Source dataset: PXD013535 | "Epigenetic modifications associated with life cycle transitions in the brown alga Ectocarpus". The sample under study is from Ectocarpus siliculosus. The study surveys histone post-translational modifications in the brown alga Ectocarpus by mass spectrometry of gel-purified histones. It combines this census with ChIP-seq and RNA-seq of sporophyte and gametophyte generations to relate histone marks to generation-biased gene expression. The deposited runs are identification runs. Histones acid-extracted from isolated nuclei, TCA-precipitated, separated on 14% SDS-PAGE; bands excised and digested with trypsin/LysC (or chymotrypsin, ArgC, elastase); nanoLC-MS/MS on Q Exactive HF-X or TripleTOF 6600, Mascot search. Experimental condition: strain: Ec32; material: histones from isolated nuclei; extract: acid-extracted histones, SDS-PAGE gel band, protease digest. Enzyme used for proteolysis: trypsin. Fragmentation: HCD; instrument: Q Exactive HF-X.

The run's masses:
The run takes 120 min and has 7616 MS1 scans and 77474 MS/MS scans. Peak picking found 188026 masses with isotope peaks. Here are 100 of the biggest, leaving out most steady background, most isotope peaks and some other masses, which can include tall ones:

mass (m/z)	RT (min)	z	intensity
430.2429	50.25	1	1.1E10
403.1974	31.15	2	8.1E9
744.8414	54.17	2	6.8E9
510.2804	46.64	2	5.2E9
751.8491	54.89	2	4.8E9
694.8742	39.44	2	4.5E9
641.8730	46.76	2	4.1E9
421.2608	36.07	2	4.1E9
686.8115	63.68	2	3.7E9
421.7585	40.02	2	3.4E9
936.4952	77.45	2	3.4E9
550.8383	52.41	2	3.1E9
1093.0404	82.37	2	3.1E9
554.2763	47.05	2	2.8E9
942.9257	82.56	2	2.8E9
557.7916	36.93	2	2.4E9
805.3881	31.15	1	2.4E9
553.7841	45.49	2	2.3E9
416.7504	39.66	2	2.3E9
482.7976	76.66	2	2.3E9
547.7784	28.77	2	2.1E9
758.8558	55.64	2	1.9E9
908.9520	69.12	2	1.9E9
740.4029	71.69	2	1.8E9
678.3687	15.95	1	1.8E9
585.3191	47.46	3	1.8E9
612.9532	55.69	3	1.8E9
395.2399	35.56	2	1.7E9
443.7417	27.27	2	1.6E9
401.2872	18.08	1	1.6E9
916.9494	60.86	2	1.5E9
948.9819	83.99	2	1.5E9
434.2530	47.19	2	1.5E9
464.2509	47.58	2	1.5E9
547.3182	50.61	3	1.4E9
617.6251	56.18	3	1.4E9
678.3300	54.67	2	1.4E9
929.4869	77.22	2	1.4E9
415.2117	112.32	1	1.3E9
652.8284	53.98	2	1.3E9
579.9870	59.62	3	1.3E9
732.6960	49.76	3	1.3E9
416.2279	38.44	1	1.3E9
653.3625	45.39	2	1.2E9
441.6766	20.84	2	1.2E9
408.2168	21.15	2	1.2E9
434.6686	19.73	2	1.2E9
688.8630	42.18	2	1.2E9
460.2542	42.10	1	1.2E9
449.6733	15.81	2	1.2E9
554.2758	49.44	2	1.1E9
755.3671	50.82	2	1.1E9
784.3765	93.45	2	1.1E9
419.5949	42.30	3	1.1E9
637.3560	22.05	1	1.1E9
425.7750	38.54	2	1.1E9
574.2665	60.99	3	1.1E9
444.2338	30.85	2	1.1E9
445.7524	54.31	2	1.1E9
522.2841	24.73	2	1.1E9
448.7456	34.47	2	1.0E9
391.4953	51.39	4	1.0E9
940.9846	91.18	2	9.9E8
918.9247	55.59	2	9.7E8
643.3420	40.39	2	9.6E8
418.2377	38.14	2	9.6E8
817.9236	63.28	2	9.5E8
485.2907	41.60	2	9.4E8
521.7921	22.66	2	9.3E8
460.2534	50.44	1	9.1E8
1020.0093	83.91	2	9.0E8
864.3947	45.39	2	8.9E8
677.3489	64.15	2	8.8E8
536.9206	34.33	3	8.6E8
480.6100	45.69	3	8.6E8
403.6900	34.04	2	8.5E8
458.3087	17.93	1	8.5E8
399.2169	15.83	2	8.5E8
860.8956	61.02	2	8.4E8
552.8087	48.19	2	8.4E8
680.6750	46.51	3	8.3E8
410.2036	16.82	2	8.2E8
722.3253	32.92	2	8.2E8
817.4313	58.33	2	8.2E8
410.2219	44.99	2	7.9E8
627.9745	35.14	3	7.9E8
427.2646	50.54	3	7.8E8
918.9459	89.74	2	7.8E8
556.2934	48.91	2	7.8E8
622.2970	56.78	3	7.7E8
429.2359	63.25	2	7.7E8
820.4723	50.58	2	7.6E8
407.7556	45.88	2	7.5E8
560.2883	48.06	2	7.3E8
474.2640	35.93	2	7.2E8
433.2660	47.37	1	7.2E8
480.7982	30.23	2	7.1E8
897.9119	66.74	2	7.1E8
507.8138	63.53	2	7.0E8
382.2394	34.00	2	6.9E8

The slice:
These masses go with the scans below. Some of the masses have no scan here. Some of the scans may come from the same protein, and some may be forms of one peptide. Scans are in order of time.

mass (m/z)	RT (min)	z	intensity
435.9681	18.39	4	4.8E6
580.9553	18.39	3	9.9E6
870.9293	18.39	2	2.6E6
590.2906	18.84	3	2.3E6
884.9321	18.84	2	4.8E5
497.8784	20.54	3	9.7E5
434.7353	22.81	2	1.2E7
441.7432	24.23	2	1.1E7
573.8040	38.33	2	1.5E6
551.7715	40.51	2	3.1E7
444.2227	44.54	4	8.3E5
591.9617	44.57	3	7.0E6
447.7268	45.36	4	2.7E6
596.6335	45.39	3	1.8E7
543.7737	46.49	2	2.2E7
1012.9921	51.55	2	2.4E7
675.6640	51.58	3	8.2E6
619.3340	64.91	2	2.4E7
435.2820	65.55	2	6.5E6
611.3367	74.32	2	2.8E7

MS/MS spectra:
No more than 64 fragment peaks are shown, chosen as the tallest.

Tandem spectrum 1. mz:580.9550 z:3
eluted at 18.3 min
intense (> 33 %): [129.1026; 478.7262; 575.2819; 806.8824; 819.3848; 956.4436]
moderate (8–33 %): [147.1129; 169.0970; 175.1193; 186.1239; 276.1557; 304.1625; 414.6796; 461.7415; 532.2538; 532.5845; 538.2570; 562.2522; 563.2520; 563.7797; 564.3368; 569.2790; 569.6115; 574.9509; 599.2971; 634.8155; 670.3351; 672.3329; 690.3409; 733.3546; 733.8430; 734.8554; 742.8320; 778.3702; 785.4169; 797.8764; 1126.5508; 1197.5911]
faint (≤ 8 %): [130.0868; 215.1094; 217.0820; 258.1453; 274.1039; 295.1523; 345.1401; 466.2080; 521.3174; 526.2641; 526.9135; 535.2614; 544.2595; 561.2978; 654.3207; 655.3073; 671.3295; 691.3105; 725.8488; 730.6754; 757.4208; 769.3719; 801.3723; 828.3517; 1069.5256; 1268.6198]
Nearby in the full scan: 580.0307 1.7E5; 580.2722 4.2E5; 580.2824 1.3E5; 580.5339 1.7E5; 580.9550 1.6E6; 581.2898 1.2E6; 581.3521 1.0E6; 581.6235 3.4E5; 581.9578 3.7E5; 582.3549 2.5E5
Suggested sequence: KGSEAAAGIHEEREEK
Confidence: 0.99
From: Small nuclear ribonucleoprotein-associated protein (SmB, D7G689)
Peaks accounted for: 129.1026 y1-H2O; 130.0868 y1-NH3; 147.1129 y1; 169.0970 b2-NH3; 186.1239 b2; 217.0820 internal SE; 258.1453 y2-H2O; 274.1039 internal GSE; 276.1557 y2; 345.1401 internal GSEA; 461.7415 b10(2+); 478.7262 y7(2+); 526.2641 b11(2+); 538.2570 y15(3+); 561.2978 y4; 563.7797 y9(2+); 574.9509 prec-H2O(3+); 575.2819 prec-NH3(3+); 599.2971 y10(2+); 634.8155 y11(2+); 654.3207 b8-H2O; 655.3073 b8-NH3; 670.3351 y12(2+); 672.3329 b8; 690.3409 y5; 725.8488 y13-H2O(2+); 733.3546 b14(2+); 734.8554 y13(2+); 757.4208 a9; 769.3719 y14-H2O(2+); 778.3702 y14(2+); 785.4169 b9; 797.8764 b15(2+); 801.3723 y6-H2O; 806.8824 y15(2+); 819.3848 y6; 956.4436 y7; 1069.5256 y8; 1126.5508 y9; 1197.5911 y10; 1268.6198 y11

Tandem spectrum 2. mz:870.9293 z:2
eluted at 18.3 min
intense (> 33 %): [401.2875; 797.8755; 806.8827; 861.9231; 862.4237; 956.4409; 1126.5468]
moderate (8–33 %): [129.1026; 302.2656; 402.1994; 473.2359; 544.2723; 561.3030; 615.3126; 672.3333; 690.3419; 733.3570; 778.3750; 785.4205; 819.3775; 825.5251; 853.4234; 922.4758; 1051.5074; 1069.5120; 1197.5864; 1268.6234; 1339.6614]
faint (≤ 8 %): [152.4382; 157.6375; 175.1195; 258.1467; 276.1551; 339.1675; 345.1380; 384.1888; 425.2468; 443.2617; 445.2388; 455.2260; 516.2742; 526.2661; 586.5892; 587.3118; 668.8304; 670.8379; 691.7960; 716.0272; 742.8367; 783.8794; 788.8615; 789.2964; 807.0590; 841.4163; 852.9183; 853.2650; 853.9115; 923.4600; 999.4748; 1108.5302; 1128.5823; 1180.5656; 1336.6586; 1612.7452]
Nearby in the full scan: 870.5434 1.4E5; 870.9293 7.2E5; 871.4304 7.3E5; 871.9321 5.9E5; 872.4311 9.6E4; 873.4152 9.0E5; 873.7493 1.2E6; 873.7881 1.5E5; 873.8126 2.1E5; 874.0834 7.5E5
Same neutral mass as scan 1, in a different charge state and at about the same time. The peaks in common include scan 1's y6, y7, y8, y9, y10, y11, y14(2+) and y15(2+).
Suggested sequence: KGSEAAAGIHEEREEK
Confidence: 0.99
From: Small nuclear ribonucleoprotein-associated protein (SmB, D7G689)
Peaks accounted for: 129.1026 y1-H2O; 258.1467 y2-H2O; 276.1551 y2; 345.1380 internal GSEA; 384.1888 b4-H2O; 402.1994 b4; 445.2388 a5; 455.2260 b5-H2O; 473.2359 b5; 516.2742 a6; 526.2661 b11(2+); 544.2723 b6; 561.3030 y4; 587.3118 a7; 615.3126 b7; 668.8304 b13(2+); 672.3333 b8; 690.3419 y5; 733.3570 b14(2+); 778.3750 y14(2+); 785.4205 b9; 788.8615 b15-H2O(2+); 797.8755 b15(2+); 806.8827 y15(2+); 819.3775 y6; 861.9231 prec-H2O(2+); 862.4237 prec-NH3(2+); 922.4758 b10; 956.4409 y7; 1051.5074 b11; 1069.5120 y8; 1108.5302 y9-H2O; 1126.5468 y9; 1180.5656 b12; 1197.5864 y10; 1268.6234 y11; 1336.6586 b13; 1339.6614 y12; 1612.7452 y15

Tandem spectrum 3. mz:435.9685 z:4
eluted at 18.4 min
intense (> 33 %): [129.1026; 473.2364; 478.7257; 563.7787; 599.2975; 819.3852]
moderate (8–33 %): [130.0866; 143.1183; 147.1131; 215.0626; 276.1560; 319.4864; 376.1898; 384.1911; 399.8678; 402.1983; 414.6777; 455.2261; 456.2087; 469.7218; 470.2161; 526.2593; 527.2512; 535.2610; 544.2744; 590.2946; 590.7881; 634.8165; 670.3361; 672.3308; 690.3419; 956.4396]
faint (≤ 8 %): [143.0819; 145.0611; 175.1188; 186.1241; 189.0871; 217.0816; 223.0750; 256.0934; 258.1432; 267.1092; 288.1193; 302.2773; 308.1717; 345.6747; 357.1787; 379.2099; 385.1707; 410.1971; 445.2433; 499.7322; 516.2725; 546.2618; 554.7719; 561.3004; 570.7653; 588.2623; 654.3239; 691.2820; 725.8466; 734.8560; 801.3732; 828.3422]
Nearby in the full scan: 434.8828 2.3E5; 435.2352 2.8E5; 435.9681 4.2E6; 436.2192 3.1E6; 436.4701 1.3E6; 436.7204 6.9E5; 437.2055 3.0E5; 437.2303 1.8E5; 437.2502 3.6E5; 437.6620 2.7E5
The same neutral mass as scan 2, in a different charge state and at about the same time. The peaks in common include that scan's b6, b8, b11(2+), y2, y4, y5, y6 and y7.
Suggested sequence: KGSEAAAGIHEEREEK
Confidence: 0.99
From: Small nuclear ribonucleoprotein-associated protein (SmB, D7G689)
Peaks accounted for: 129.1026 y1-H2O; 130.0866 y1-NH3; 143.0819 internal AA; 145.0611 internal GS; 147.1131 y1; 186.1241 b2; 189.0871 internal SE-CO; 217.0816 internal SE; 258.1432 y2-H2O; 267.1092 internal HE; 276.1560 y2; 288.1193 internal SEA; 308.1717 internal GIH; 319.4864 y7(3+); 345.6747 y5(2+); 357.1787 y8(3+); 376.1898 y9(3+); 379.2099 internal AGIH; 384.1911 b4-H2O; 385.1707 b4-NH3; 399.8678 y10(3+); 402.1983 b4; 410.1971 y6(2+); 445.2433 a5; 455.2261 b5-H2O; 456.2087 b5-NH3; 469.7218 y7-H2O(2+); 470.2161 y7-NH3(2+); 473.2364 b5; 478.7257 y7(2+); 526.2593 b11(2+); 527.2512 b6-NH3; 544.2744 b6; 554.7719 y9-H2O(2+); 561.3004 y4; 563.7787 y9(2+); 590.2946 y10-H2O(2+); 590.7881 b12(2+); 599.2975 y10(2+); 634.8165 y11(2+); 654.3239 b8-H2O; 670.3361 y12(2+); 672.3308 b8; 690.3419 y5; 725.8466 y13-H2O(2+); 734.8560 y13(2+); 801.3732 y6-H2O; 819.3852 y6; 956.4396 y7

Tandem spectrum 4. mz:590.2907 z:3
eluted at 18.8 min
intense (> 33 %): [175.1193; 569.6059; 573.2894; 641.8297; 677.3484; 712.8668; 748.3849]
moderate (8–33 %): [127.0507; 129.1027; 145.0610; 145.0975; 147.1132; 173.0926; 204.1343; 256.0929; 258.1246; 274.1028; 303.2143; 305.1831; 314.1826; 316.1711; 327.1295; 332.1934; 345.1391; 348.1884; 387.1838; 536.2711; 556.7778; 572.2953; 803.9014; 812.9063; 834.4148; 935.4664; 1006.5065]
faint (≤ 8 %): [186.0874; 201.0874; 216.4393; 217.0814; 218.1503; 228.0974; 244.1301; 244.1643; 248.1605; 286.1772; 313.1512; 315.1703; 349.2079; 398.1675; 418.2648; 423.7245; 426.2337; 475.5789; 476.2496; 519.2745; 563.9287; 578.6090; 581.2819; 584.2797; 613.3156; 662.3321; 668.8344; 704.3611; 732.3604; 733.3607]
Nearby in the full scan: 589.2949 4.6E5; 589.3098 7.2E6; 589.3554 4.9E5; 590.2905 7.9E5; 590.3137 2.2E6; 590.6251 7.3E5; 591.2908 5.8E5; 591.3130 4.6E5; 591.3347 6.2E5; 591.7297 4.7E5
Suggested sequence: GSEAAAGIHEEREEKR
Confidence: 0.99
From: Small nuclear ribonucleoprotein-associated protein (SmB, D7G689)
Peaks accounted for: 127.0507 b2-H2O; 145.0610 b2; 173.0926 internal EA-CO; 175.1193 y1; 201.0874 internal EA; 217.0814 internal SE; 256.0929 b3-H2O; 274.1028 b3; 303.2143 y2; 327.1295 b4-H2O; 345.1391 b4; 398.1675 b5-H2O; 423.7245 y6(2+); 556.7778 y8(2+); 613.3156 y9(2+); 641.8297 y10(2+); 668.8344 y11-NH3(2+); 677.3484 y11(2+); 712.8668 y12(2+); 748.3849 y13(2+); 803.9014 y14-H2O(2+); 812.9063 y14(2+)

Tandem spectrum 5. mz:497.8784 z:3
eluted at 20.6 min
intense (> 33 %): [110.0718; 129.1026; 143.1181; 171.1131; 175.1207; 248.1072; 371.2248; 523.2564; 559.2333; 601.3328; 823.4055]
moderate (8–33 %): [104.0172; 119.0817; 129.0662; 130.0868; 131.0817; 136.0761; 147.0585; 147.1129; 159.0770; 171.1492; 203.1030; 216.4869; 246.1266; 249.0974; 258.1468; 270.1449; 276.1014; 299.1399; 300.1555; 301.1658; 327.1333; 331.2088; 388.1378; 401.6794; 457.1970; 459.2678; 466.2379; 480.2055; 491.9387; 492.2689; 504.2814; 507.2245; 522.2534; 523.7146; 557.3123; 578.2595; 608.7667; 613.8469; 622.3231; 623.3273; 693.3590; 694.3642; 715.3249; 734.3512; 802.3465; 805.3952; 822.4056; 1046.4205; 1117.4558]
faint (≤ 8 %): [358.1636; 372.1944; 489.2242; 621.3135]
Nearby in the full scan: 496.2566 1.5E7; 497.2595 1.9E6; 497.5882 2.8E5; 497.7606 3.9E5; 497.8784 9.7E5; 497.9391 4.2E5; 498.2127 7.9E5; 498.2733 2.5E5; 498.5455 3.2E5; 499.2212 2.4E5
Suggested sequence: no reliable match

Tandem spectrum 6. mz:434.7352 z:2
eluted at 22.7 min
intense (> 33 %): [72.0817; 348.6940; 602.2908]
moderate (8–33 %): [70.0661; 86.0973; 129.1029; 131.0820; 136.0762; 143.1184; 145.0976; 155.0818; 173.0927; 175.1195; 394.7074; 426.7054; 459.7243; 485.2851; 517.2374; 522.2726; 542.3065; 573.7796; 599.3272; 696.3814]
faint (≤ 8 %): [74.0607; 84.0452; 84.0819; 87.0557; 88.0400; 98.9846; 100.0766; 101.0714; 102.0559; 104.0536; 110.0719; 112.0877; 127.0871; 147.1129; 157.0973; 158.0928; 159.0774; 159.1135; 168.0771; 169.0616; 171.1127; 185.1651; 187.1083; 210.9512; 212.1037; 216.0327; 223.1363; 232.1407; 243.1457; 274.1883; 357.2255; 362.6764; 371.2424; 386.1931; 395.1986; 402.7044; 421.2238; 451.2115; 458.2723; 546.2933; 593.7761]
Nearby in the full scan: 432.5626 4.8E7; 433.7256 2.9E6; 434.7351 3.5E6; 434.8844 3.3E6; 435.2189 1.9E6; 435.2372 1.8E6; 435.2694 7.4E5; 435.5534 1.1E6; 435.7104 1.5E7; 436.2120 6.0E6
Suggested sequence: ATPGGPGVGR
Confidence: 0.99
From: Small nuclear ribonucleoprotein-associated protein (SmB, D7G689)
Peaks accounted for: 70.0661 immonium P; 72.0817 immonium V; 74.0607 immonium T; 112.0877 immonium R-NH3; 129.1029 internal GV-CO; 145.0976 a2; 155.0818 b2-H2O; 157.0973 internal GV; 158.0928 y1-NH3; 173.0927 b2; 175.1195 y1; 212.1037 internal PGG; 232.1407 y2; 243.1457 y5(2+); 348.6940 y8(2+); 485.2851 y5; 542.3065 y6; 599.3272 y7; 696.3814 y8

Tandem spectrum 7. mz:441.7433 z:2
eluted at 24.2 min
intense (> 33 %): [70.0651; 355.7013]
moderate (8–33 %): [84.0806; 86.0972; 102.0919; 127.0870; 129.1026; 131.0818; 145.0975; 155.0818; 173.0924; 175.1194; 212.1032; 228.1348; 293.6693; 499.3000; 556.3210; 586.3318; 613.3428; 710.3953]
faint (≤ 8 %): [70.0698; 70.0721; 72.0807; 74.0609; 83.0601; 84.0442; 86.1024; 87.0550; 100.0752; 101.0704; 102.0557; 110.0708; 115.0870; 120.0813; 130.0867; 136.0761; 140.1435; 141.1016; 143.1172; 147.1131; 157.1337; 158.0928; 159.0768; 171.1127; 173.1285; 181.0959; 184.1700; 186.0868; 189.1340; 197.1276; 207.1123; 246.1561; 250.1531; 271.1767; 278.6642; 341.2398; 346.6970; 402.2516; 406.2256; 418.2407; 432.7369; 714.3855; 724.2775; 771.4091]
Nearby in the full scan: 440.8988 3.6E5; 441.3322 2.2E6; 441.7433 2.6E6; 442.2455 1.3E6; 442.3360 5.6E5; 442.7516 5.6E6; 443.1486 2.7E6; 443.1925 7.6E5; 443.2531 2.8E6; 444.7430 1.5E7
Against scan 6, the neutral mass is about 14.02 Da heavier. Recurring here: scan 6's b2. Shifted by that mass, divided by the ion's charge: that scan's y1 to 189.1340, y2 to 246.1561, y5 to 499.3000, y5(2+) to 250.1531, y6 to 556.3210.
Suggested sequence: ATPGGPGVGR(me)
Confidence: 0.65
From: Small nuclear ribonucleoprotein-associated protein (SmB, D7G689), if the peptide is right
Peaks accounted for: 70.0651 immonium P; 72.0807 immonium V; 74.0609 immonium T; 145.0975 a2; 155.0818 b2-H2O; 173.0924 b2; 189.1340 y1; 212.1032 internal PGG; 246.1561 y2; 250.1531 y5(2+); 278.6642 y6(2+); 355.7013 y8(2+); 406.2256 y9(2+); 432.7369 prec-H2O(2+); 499.3000 y5; 556.3210 y6; 613.3428 y7; 710.3953 y8

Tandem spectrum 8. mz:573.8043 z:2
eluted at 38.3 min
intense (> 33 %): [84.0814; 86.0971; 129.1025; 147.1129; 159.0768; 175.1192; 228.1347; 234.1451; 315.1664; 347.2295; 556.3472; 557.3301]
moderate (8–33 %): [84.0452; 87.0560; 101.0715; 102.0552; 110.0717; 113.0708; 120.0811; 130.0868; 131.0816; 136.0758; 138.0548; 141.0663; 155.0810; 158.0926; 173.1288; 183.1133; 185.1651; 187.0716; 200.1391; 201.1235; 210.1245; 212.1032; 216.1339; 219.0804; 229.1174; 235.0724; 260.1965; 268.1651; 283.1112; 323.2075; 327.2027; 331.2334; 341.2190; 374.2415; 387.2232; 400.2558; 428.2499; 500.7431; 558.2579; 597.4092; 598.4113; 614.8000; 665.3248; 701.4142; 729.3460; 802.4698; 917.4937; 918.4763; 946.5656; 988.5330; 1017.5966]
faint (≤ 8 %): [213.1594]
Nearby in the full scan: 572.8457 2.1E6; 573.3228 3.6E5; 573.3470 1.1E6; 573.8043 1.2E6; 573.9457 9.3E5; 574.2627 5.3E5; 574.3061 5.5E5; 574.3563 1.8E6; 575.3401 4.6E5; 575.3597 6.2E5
Suggested sequence: ASADTQELALK
Confidence: 0.99
From: Uncharacterized protein (Esi_0170_0029, D7FMS2)
Peaks accounted for: 84.0452 immonium E-H2O; 84.0814 immonium K-NH3; 86.0971 immonium L/I; 101.0715 immonium Q; 102.0552 immonium E; 129.1025 y1-H2O; 130.0868 y1-NH3; 131.0816 a2; 141.0663 b2-H2O; 147.1129 y1; 159.0768 b2; 212.1032 b3-H2O; 260.1965 y2; 331.2334 y3; 701.4142 y6; 802.4698 y7; 917.4937 y8; 988.5330 y9

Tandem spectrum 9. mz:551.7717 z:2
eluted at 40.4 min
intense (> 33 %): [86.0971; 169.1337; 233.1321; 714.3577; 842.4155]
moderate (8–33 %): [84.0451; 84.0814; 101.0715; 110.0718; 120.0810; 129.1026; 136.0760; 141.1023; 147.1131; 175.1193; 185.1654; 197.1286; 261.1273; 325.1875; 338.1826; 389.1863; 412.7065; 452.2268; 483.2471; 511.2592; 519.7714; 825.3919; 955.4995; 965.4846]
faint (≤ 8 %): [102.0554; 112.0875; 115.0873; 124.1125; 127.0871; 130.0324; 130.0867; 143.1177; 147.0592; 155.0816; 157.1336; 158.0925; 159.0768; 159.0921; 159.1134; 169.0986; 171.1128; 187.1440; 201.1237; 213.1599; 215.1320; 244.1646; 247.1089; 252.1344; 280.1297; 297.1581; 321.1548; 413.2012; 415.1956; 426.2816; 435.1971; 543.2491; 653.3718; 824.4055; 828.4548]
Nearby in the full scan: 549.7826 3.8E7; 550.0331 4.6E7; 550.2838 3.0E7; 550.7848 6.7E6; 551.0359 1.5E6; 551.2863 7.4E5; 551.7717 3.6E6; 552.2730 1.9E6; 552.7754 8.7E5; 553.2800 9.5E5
Suggested sequence: M(ox)LQYVNYR
Confidence: 0.99
From: Small nuclear ribonucleoprotein-associated protein (SmB, D7G689)
Peaks accounted for: 84.0451 immonium Q-NH3; 86.0971 immonium L/I; 101.0715 immonium Q; 112.0875 immonium R-NH3; 136.0760 immonium Y; 158.0925 y1-NH3; 175.1193 y1; 197.1286 b2-CH4SO; 233.1321 a2; 261.1273 b2; 321.1548 y2-NH3; 325.1875 b3-CH4SO; 338.1826 y2; 389.1863 b3; 413.2012 y6-NH3(2+); 435.1971 y3-NH3; 452.2268 y3; 519.7714 prec-CH4SO(2+); 714.3577 y5; 825.3919 y6-NH3; 842.4155 y6; 955.4995 y7

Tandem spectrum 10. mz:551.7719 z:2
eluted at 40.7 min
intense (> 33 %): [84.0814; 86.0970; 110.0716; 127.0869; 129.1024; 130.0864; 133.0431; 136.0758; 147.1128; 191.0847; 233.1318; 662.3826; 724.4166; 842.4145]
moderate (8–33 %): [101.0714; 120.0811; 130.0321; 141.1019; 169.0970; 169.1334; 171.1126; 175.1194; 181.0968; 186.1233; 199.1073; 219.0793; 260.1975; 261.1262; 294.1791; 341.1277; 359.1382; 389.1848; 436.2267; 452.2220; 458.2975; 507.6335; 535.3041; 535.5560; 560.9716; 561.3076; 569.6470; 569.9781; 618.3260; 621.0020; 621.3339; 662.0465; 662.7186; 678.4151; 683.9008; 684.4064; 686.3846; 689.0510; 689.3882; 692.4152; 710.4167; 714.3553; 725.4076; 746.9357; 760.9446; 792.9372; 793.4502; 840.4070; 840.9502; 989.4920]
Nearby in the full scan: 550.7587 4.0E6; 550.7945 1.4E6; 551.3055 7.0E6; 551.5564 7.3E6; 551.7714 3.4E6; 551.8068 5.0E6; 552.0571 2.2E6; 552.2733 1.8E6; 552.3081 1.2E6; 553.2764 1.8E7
Same precursor as scan 9 and at about the same time. Shared peaks include that scan's b2, b3, y1, y3, y5 and y6.
Suggested sequence: M(ox)LQYVNYR
Confidence: 0.98
From: Small nuclear ribonucleoprotein-associated protein (SmB, D7G689)
Peaks accounted for: 86.0970 immonium L/I; 101.0714 immonium Q; 136.0758 immonium Y; 175.1194 y1; 233.1318 a2; 261.1262 b2; 389.1848 b3; 452.2220 y3; 714.3553 y5; 842.4145 y6

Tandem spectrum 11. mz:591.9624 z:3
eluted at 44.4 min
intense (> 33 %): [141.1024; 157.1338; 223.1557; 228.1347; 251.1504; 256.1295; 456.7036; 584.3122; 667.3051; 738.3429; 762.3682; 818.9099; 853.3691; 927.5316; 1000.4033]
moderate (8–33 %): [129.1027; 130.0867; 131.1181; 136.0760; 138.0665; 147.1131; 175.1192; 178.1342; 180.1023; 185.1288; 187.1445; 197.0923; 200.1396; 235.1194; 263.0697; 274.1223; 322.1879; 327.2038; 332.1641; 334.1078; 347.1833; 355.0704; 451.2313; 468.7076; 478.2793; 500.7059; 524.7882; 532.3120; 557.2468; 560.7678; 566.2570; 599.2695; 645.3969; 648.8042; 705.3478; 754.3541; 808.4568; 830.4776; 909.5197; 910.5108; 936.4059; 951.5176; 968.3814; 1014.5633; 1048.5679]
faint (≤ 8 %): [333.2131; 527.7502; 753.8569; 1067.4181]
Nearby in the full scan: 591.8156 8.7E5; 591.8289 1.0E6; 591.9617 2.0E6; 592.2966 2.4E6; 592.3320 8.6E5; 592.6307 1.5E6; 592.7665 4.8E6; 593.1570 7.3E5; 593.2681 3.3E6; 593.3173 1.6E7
Suggested sequence: HLNLVLGDC(cam)EEYRR
Confidence: 0.99
From: Small nuclear ribonucleoprotein-associated protein (SmB, D7G689)
Peaks accounted for: 136.0760 immonium Y; 175.1192 y1; 223.1557 a2; 251.1504 b2; 327.2038 internal NLV; 347.1833 b3-H2O; 456.7036 y6(2+); 478.2793 b4; 599.2695 y9(2+); 648.8042 y10(2+); 705.3478 y11(2+); 753.8569 y12-NH3(2+); 754.3541 y12-NH3(2+) isotope; 762.3682 y12(2+); 818.9099 y13(2+); 1067.4181 y8-NH3

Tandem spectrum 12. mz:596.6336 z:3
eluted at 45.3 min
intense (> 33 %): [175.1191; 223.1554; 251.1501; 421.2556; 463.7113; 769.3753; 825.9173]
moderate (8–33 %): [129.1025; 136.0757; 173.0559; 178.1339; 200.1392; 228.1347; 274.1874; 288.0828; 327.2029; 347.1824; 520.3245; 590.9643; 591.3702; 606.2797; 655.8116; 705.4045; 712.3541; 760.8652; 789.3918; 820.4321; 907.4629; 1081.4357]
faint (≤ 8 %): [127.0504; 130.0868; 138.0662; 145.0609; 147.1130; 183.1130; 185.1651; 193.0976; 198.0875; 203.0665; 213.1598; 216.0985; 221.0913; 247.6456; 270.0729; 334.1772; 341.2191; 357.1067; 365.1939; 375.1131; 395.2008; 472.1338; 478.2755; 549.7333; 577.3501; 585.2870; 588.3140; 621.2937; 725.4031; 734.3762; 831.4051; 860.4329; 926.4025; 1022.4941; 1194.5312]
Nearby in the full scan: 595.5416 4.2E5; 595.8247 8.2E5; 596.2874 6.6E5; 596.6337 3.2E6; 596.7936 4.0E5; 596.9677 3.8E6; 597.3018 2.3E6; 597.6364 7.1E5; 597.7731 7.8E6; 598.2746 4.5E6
Compared with scan 11, the neutral mass is about 14.01 Da heavier. Shared peaks include that scan's b2, b4 and y1. Moved by the same mass, divided by the ion's charge: scan 11's y6(2+) to 463.7113, y9(2+) to 606.2797, y10(2+) to 655.8116, y11(2+) to 712.3541, y12(2+) to 769.3753.
Suggested sequence: HLNLVLGDC(pam)EEYRR
Confidence: 0.70
From: Small nuclear ribonucleoprotein-associated protein (SmB, D7G689), if the peptide is right
Peaks accounted for: 136.0757 immonium Y; 145.0609 internal GD-CO; 173.0559 internal GD; 175.1191 y1; 185.1651 internal LV-CO; 200.1392 internal LN-CO; 213.1598 internal LV; 223.1554 a2; 228.1347 internal LN; 247.6456 y3(2+); 251.1501 b2; 327.2029 internal NLV; 341.2191 internal LNL; 347.1824 b3-H2O; 365.1939 b3; 463.7113 y6(2+); 478.2755 b4; 549.7333 y8(2+); 577.3501 b5; 590.9643 prec-NH3(3+); 606.2797 y9(2+); 655.8116 y10(2+); 712.3541 y11(2+); 760.8652 y12-NH3(2+); 769.3753 y12(2+); 825.9173 y13(2+); 1081.4357 y8-NH3; 1194.5312 y9-NH3

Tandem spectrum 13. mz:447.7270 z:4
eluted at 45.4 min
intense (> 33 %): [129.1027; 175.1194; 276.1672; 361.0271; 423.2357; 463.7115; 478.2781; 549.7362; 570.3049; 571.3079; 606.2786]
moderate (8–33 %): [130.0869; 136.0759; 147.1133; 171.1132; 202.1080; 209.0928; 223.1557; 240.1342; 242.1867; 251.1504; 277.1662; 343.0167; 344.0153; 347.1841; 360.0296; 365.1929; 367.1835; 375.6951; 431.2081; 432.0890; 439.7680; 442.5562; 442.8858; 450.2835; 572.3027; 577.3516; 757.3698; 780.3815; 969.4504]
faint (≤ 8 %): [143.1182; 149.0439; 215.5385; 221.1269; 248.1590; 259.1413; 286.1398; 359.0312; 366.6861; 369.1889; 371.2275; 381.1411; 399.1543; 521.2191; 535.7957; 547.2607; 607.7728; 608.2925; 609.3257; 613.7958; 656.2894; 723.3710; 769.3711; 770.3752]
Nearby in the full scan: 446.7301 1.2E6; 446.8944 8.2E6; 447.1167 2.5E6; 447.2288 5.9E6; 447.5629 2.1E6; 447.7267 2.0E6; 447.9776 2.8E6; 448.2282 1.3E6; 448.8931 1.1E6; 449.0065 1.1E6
Suggested sequence: HLNLVLGDC(cam)EEYR(me)R
Confidence: 0.40
Alternative assignments: HLNLVLGDC(cam)E(me)EYRR (0.25); HLNLVLGDC(cam)EE(me)YRR (0.25)
From: Small nuclear ribonucleoprotein-associated protein (SmB, D7G689)
Peaks accounted for (first sequence): 136.0759 immonium Y; 143.1182 internal LG-CO; 171.1132 internal LG; 175.1194 y1; 223.1557 a2; 251.1504 b2; 286.1398 internal LGD; 347.1841 b3-H2O; 365.1929 b3; 450.2835 a4; 463.7115 y6(2+); 478.2781 b4; 549.7362 y8(2+); 577.3516 b5; 606.2786 y9(2+); 769.3711 y12(2+)

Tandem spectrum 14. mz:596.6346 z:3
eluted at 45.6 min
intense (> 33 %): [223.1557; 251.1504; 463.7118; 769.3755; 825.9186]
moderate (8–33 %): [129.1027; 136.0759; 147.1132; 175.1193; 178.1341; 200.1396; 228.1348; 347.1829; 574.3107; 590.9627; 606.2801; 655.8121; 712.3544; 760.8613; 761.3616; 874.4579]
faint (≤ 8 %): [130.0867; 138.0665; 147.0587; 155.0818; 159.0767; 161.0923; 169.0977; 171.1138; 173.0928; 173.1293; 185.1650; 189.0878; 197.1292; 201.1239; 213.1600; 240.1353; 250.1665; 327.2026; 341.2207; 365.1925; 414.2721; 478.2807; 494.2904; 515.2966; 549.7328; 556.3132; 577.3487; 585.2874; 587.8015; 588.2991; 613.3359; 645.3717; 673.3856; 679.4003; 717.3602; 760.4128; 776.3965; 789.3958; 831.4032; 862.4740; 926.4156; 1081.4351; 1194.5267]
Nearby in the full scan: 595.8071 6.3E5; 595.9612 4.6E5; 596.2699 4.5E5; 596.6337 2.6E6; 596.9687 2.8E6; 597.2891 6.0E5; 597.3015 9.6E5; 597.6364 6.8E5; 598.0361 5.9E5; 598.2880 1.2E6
Suggested sequence: HLNLVLGDC(cam)E(me)EYRR
Confidence: 0.35
Alternative assignments: HLNLVLGDC(cam)EE(me)YRR (0.35); HLNLVLGDC(cam)EEYR(me)R (0.20)
From: Small nuclear ribonucleoprotein-associated protein (SmB, D7G689)
Peaks accounted for (first sequence): 136.0759 immonium Y; 171.1138 internal LG; 175.1193 y1; 185.1650 internal LV-CO; 200.1396 internal LN-CO; 213.1600 internal LV; 223.1557 a2; 228.1348 internal LN; 251.1504 b2; 327.2026 internal NLV; 341.2207 internal LNL; 347.1829 b3-H2O; 365.1925 b3; 463.7118 y6(2+); 478.2807 b4; 549.7328 y8(2+); 577.3487 b5; 590.9627 prec-NH3(3+); 606.2801 y9(2+); 655.8121 y10(2+); 712.3544 y11(2+); 760.8613 y12-NH3(2+); 761.3616 y12-NH3(2+) isotope; 769.3755 y12(2+); 825.9186 y13(2+); 862.4740 b8; 926.4156 y6; 1081.4351 y8-NH3; 1194.5267 y9-NH3

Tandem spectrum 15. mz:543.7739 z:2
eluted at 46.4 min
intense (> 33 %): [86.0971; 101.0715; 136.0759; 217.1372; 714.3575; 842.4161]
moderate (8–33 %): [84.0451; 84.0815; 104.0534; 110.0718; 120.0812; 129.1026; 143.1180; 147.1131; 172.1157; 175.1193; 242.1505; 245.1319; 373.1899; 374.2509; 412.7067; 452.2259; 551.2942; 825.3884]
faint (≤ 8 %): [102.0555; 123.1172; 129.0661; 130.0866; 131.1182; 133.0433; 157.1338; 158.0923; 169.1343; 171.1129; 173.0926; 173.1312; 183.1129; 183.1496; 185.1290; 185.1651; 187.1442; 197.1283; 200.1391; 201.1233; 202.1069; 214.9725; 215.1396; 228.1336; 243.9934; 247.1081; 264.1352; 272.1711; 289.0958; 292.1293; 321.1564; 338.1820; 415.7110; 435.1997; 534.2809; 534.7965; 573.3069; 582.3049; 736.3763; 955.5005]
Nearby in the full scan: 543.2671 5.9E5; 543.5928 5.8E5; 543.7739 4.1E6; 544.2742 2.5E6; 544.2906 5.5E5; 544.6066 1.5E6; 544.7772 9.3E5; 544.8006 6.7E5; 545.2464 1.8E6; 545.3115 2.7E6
Relative to scan 9, this peptide measures about 16.00 Da lighter. The peaks in common include that scan's y1, y2, y3, y5, y6 and y7. Shifted by that mass: scan 9's b2 to 245.1319, b3 to 373.1899.
Suggested sequence: MLQYVNYR
Confidence: 0.99
From: Small nuclear ribonucleoprotein-associated protein (SmB, D7G689)
Peaks accounted for: 84.0451 immonium Q-NH3; 86.0971 immonium L/I; 101.0715 immonium Q; 104.0534 immonium M; 136.0759 immonium Y; 158.0923 y1-NH3; 175.1193 y1; 217.1372 a2; 242.1505 internal LQ; 245.1319 b2; 264.1352 internal QY-CO; 292.1293 internal QY; 321.1564 y2-NH3; 338.1820 y2; 373.1899 b3; 435.1997 y3-NH3; 452.2259 y3; 551.2942 y4; 714.3575 y5; 825.3884 y6-NH3; 842.4161 y6; 955.5005 y7

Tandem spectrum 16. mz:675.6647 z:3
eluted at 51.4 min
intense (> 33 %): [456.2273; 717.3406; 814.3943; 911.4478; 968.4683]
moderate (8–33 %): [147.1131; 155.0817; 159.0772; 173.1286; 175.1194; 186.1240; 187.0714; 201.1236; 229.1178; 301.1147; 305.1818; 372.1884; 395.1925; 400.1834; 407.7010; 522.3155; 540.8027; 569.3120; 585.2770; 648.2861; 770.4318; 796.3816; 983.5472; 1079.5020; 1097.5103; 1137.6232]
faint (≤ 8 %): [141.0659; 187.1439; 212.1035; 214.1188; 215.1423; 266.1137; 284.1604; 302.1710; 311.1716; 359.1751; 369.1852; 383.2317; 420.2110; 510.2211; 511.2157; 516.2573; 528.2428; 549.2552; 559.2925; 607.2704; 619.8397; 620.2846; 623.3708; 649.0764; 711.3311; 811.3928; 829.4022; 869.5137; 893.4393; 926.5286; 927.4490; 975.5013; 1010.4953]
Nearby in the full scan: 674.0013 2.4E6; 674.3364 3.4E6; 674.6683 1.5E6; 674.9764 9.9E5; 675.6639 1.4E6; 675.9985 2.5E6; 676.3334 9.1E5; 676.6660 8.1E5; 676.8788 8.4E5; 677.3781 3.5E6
Suggested sequence: GENVQSLTVEGPPPAEDTGK
Confidence: 0.99
From: Small nuclear ribonucleoprotein-associated protein (SmB, D7G689)
Peaks accounted for: 147.1131 y1; 155.0817 internal GP; 159.0772 a2; 173.1286 internal SL-CO; 186.1240 y2-H2O; 187.0714 b2; 201.1236 internal SL; 214.1188 internal NV; 229.1178 internal VE; 284.1604 internal SLT-H2O; 301.1147 b3; 302.1710 internal SLT; 305.1818 y3; 359.1751 y7(2+); 372.1884 a4; 395.1925 internal PPAE; 400.1834 b4; 407.7010 y8(2+); 420.2110 y4; 456.2273 y9(2+); 510.2211 internal PPAED; 511.2157 b5-NH3; 528.2428 b5; 549.2552 y5; 607.2704 internal PPPAED; 620.2846 y6; 711.3311 b7-NH3; 717.3406 y7; 796.3816 y8-H2O; 811.3928 b8-H2O; 814.3943 y8; 829.4022 b8; 893.4393 y9-H2O; 911.4478 y9; 968.4683 y10; 1079.5020 y11-H2O; 1097.5103 y11

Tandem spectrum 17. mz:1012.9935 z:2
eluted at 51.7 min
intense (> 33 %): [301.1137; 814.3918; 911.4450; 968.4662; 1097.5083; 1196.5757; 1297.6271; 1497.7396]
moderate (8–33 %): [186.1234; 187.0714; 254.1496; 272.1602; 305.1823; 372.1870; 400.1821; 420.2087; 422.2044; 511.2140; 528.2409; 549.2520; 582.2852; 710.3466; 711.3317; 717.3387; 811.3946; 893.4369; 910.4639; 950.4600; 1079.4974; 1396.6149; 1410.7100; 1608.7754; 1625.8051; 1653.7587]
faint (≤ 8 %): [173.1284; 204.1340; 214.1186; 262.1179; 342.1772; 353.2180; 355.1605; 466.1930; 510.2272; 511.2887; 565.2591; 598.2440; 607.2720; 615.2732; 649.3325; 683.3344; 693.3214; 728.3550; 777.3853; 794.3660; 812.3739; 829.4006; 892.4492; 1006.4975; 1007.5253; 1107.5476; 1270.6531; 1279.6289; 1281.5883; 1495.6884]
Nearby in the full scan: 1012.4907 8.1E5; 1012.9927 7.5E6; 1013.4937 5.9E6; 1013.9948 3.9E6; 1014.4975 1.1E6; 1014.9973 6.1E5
Same neutral mass as scan 16, in a different charge state and at about the same time. Shared peaks include that scan's y3, y4, y5, y7, y8, y9, y10 and y11.
Suggested sequence: GENVQSLTVEGPPPAEDTGK
Confidence: 0.99
From: Small nuclear ribonucleoprotein-associated protein (SmB, D7G689)
Peaks accounted for: 186.1234 y2-H2O; 187.0714 b2; 204.1340 y2; 214.1186 internal NV; 301.1137 b3; 305.1823 y3; 342.1772 internal NVQ; 372.1870 a4; 400.1821 b4; 420.2087 y4; 510.2272 b5-H2O; 511.2140 b5-NH3; 528.2409 b5; 549.2520 y5; 598.2440 b6-NH3; 607.2720 internal PPPAED; 615.2732 b6; 710.3466 b7-H2O; 711.3317 b7-NH3; 717.3387 y7; 728.3550 b7; 811.3946 b8-H2O; 812.3739 b8-NH3; 814.3918 y8; 829.4006 b8; 893.4369 y9-H2O; 910.4639 b9-H2O; 911.4450 y9; 950.4600 y10-H2O; 968.4662 y10; 1079.4974 y11-H2O; 1097.5083 y11; 1196.5757 y12; 1297.6271 y13; 1410.7100 y14; 1497.7396 y15; 1608.7754 y16-NH3; 1625.8051 y16

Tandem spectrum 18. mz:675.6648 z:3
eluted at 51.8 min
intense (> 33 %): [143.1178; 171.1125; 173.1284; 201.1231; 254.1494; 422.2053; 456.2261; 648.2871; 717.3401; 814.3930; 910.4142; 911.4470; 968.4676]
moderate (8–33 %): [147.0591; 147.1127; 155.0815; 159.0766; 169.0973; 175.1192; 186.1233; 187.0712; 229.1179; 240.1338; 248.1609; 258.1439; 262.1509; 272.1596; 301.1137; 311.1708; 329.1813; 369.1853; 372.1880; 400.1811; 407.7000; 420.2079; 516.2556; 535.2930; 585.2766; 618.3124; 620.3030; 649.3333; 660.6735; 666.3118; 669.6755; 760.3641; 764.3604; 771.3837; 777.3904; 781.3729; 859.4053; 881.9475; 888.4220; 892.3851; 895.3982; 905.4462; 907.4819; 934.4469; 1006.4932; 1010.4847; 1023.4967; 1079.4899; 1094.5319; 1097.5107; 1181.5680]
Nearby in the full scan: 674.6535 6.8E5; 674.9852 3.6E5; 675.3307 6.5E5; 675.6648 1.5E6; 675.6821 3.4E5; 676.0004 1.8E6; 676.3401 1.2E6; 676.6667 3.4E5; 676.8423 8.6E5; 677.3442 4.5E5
The same neutral mass as scan 17, at another charge and at about the same time. Shared peaks include that scan's b3, b4, y4, y7, y8, y9, y10 and y11.
Suggested sequence: GENVQSLTVEGPPPAEDTGK
Confidence: 0.99
From: Small nuclear ribonucleoprotein-associated protein (SmB, D7G689)
Peaks accounted for: 147.1127 y1; 159.0766 a2; 186.1233 y2-H2O; 187.0712 b2; 301.1137 b3; 311.1708 internal QSL-H2O; 329.1813 internal QSL; 372.1880 a4; 400.1811 b4; 407.7000 y8(2+); 420.2079 y4; 456.2261 y9(2+); 717.3401 y7; 814.3930 y8; 911.4470 y9; 968.4676 y10; 1079.4899 y11-H2O; 1097.5107 y11

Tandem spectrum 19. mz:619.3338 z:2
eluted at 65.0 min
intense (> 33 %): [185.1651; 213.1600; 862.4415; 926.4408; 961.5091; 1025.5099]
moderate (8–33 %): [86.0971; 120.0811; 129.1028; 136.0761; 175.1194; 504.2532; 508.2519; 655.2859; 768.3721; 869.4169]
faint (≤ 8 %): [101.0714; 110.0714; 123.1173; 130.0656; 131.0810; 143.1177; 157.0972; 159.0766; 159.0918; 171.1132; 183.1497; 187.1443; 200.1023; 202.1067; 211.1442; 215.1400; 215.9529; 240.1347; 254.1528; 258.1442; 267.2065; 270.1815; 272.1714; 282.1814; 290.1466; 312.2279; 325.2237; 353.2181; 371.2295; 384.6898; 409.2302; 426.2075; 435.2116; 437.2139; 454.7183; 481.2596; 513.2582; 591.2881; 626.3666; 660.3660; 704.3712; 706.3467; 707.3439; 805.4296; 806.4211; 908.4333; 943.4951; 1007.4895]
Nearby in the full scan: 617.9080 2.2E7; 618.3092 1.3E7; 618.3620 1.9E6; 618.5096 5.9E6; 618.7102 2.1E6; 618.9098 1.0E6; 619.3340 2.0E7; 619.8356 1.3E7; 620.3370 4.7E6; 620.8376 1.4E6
Suggested sequence: VLVGTLM(ox)AFDR
Confidence: 0.99
From: Small nuclear ribonucleoprotein-associated protein (SmB, D7G689)
Peaks accounted for: 86.0971 immonium L/I; 120.0811 immonium F; 129.1028 internal VG-CO; 131.0810 internal GT-CO; 157.0972 internal VG; 159.0766 internal GT; 175.1194 y1; 185.1651 a2; 187.1443 internal TL-CO; 213.1600 b2; 215.1400 internal TL; 240.1347 internal VGT-H2O; 258.1442 internal VGT; 270.1815 internal LVG; 290.1466 y2; 312.2279 b3; 371.2295 internal LVGT; 384.6898 y6(2+); 426.2075 y7-H2O(2+); 435.2116 y7(2+); 437.2139 y3; 454.7183 y8-H2O(2+); 481.2596 y9-CH4SO(2+); 504.2532 y9-H2O(2+); 508.2519 y4; 513.2582 y9(2+); 591.2881 y5-CH4SO; 655.2859 y5; 704.3712 y6-CH4SO; 768.3721 y6; 862.4415 y8-CH4SO; 869.4169 y7; 908.4333 y8-H2O; 926.4408 y8; 961.5091 y9-CH4SO; 1007.4895 y9-H2O; 1025.5099 y9

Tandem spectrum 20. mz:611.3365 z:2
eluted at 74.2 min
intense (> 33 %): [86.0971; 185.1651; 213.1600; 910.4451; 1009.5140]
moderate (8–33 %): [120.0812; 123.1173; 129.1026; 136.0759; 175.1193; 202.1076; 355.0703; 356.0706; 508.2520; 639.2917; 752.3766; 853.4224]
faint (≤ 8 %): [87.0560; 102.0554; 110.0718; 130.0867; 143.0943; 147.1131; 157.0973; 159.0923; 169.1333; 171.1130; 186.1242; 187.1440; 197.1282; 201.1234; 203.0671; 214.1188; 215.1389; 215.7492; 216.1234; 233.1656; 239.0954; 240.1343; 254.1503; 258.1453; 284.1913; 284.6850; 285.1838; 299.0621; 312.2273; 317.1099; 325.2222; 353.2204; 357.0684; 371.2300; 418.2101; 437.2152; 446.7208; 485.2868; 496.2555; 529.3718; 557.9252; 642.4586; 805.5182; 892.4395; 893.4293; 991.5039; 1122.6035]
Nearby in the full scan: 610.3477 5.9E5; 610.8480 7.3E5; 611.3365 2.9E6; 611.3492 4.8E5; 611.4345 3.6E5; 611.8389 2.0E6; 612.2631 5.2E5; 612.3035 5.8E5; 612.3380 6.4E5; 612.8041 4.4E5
Against scan 19, the neutral mass is about 15.99 Da lighter. Shared peaks include scan 19's b2, b3, y1, y3 and y4. Moved by the same mass: scan 19's y5 to 639.2917, y6 to 752.3766, y7 to 853.4224, y8 to 910.4451, y9 to 1009.5140.
Suggested sequence: VLVGTLMAFDR
Confidence: 0.99
From: Small nuclear ribonucleoprotein-associated protein (SmB, D7G689)
Peaks accounted for: 86.0971 immonium L/I; 120.0812 immonium F; 129.1026 internal VG-CO; 157.0973 internal VG; 175.1193 y1; 185.1651 a2; 187.1440 internal TL-CO; 197.1282 internal TL-H2O; 213.1600 b2; 215.1389 internal TL; 240.1343 internal VGT-H2O; 258.1453 internal VGT; 312.2273 b3; 371.2300 internal LVGT; 418.2101 y7-H2O(2+); 437.2152 y3; 446.7208 y8-H2O(2+); 496.2555 y9-H2O(2+); 508.2520 y4; 639.2917 y5; 752.3766 y6; 853.4224 y7; 892.4395 y8-H2O; 910.4451 y8; 991.5039 y9-H2O; 1009.5140 y9; 1122.6035 y10
Probably mixed in: SDNVYLGLLVK (2+), giving 147.1131 y1; 203.0671 b2; 317.1099 b3; 529.3718 y5; 642.4586 y6; 805.5182 y7

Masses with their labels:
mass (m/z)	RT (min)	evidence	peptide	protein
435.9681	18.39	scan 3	KGSEAAAGIHEEREEK	SmB
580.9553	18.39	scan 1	KGSEAAAGIHEEREEK	SmB
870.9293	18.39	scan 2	KGSEAAAGIHEEREEK	SmB
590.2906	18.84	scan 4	GSEAAAGIHEEREEKR	SmB
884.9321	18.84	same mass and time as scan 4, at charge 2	GSEAAAGIHEEREEKR	SmB
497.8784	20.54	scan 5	unknown	-
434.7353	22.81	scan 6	ATPGGPGVGR	SmB
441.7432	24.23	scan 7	ATPGGPGVGR(me) (uncertain)	SmB, if the peptide is right
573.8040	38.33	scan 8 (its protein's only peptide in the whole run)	ASADTQELALK	Uncharacterized protein (D7FMS2) (rests on one peptide)
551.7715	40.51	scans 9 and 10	M(ox)LQYVNYR	SmB
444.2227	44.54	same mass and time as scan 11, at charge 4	HLNLVLGDC(cam)EEYRR	SmB
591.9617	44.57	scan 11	HLNLVLGDC(cam)EEYRR	SmB
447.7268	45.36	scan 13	HLNLVLGDC(cam)EEYR(me)R (site uncertain)	SmB
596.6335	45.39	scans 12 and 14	HLNLVLGDC(pam)EEYRR (uncertain)	SmB, if the peptide is right
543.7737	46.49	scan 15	MLQYVNYR	SmB
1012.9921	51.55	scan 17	GENVQSLTVEGPPPAEDTGK	SmB
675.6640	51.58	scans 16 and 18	GENVQSLTVEGPPPAEDTGK	SmB
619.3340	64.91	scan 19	VLVGTLM(ox)AFDR	SmB
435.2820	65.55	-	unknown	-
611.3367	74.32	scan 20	VLVGTLMAFDR	SmB

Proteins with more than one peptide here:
- Scans 1, 2, 3, 4, 6, 9, 10, 11, 13, 14, 15, 16, 17, 18, 19 and 20: 7 peptides of Small nuclear ribonucleoprotein-associated protein (SmB, D7G689). These scans cover residues 9-16, 26-50, 55-71 and 80-109 of its 217 residues. Scans 7 and 12 may belong here too.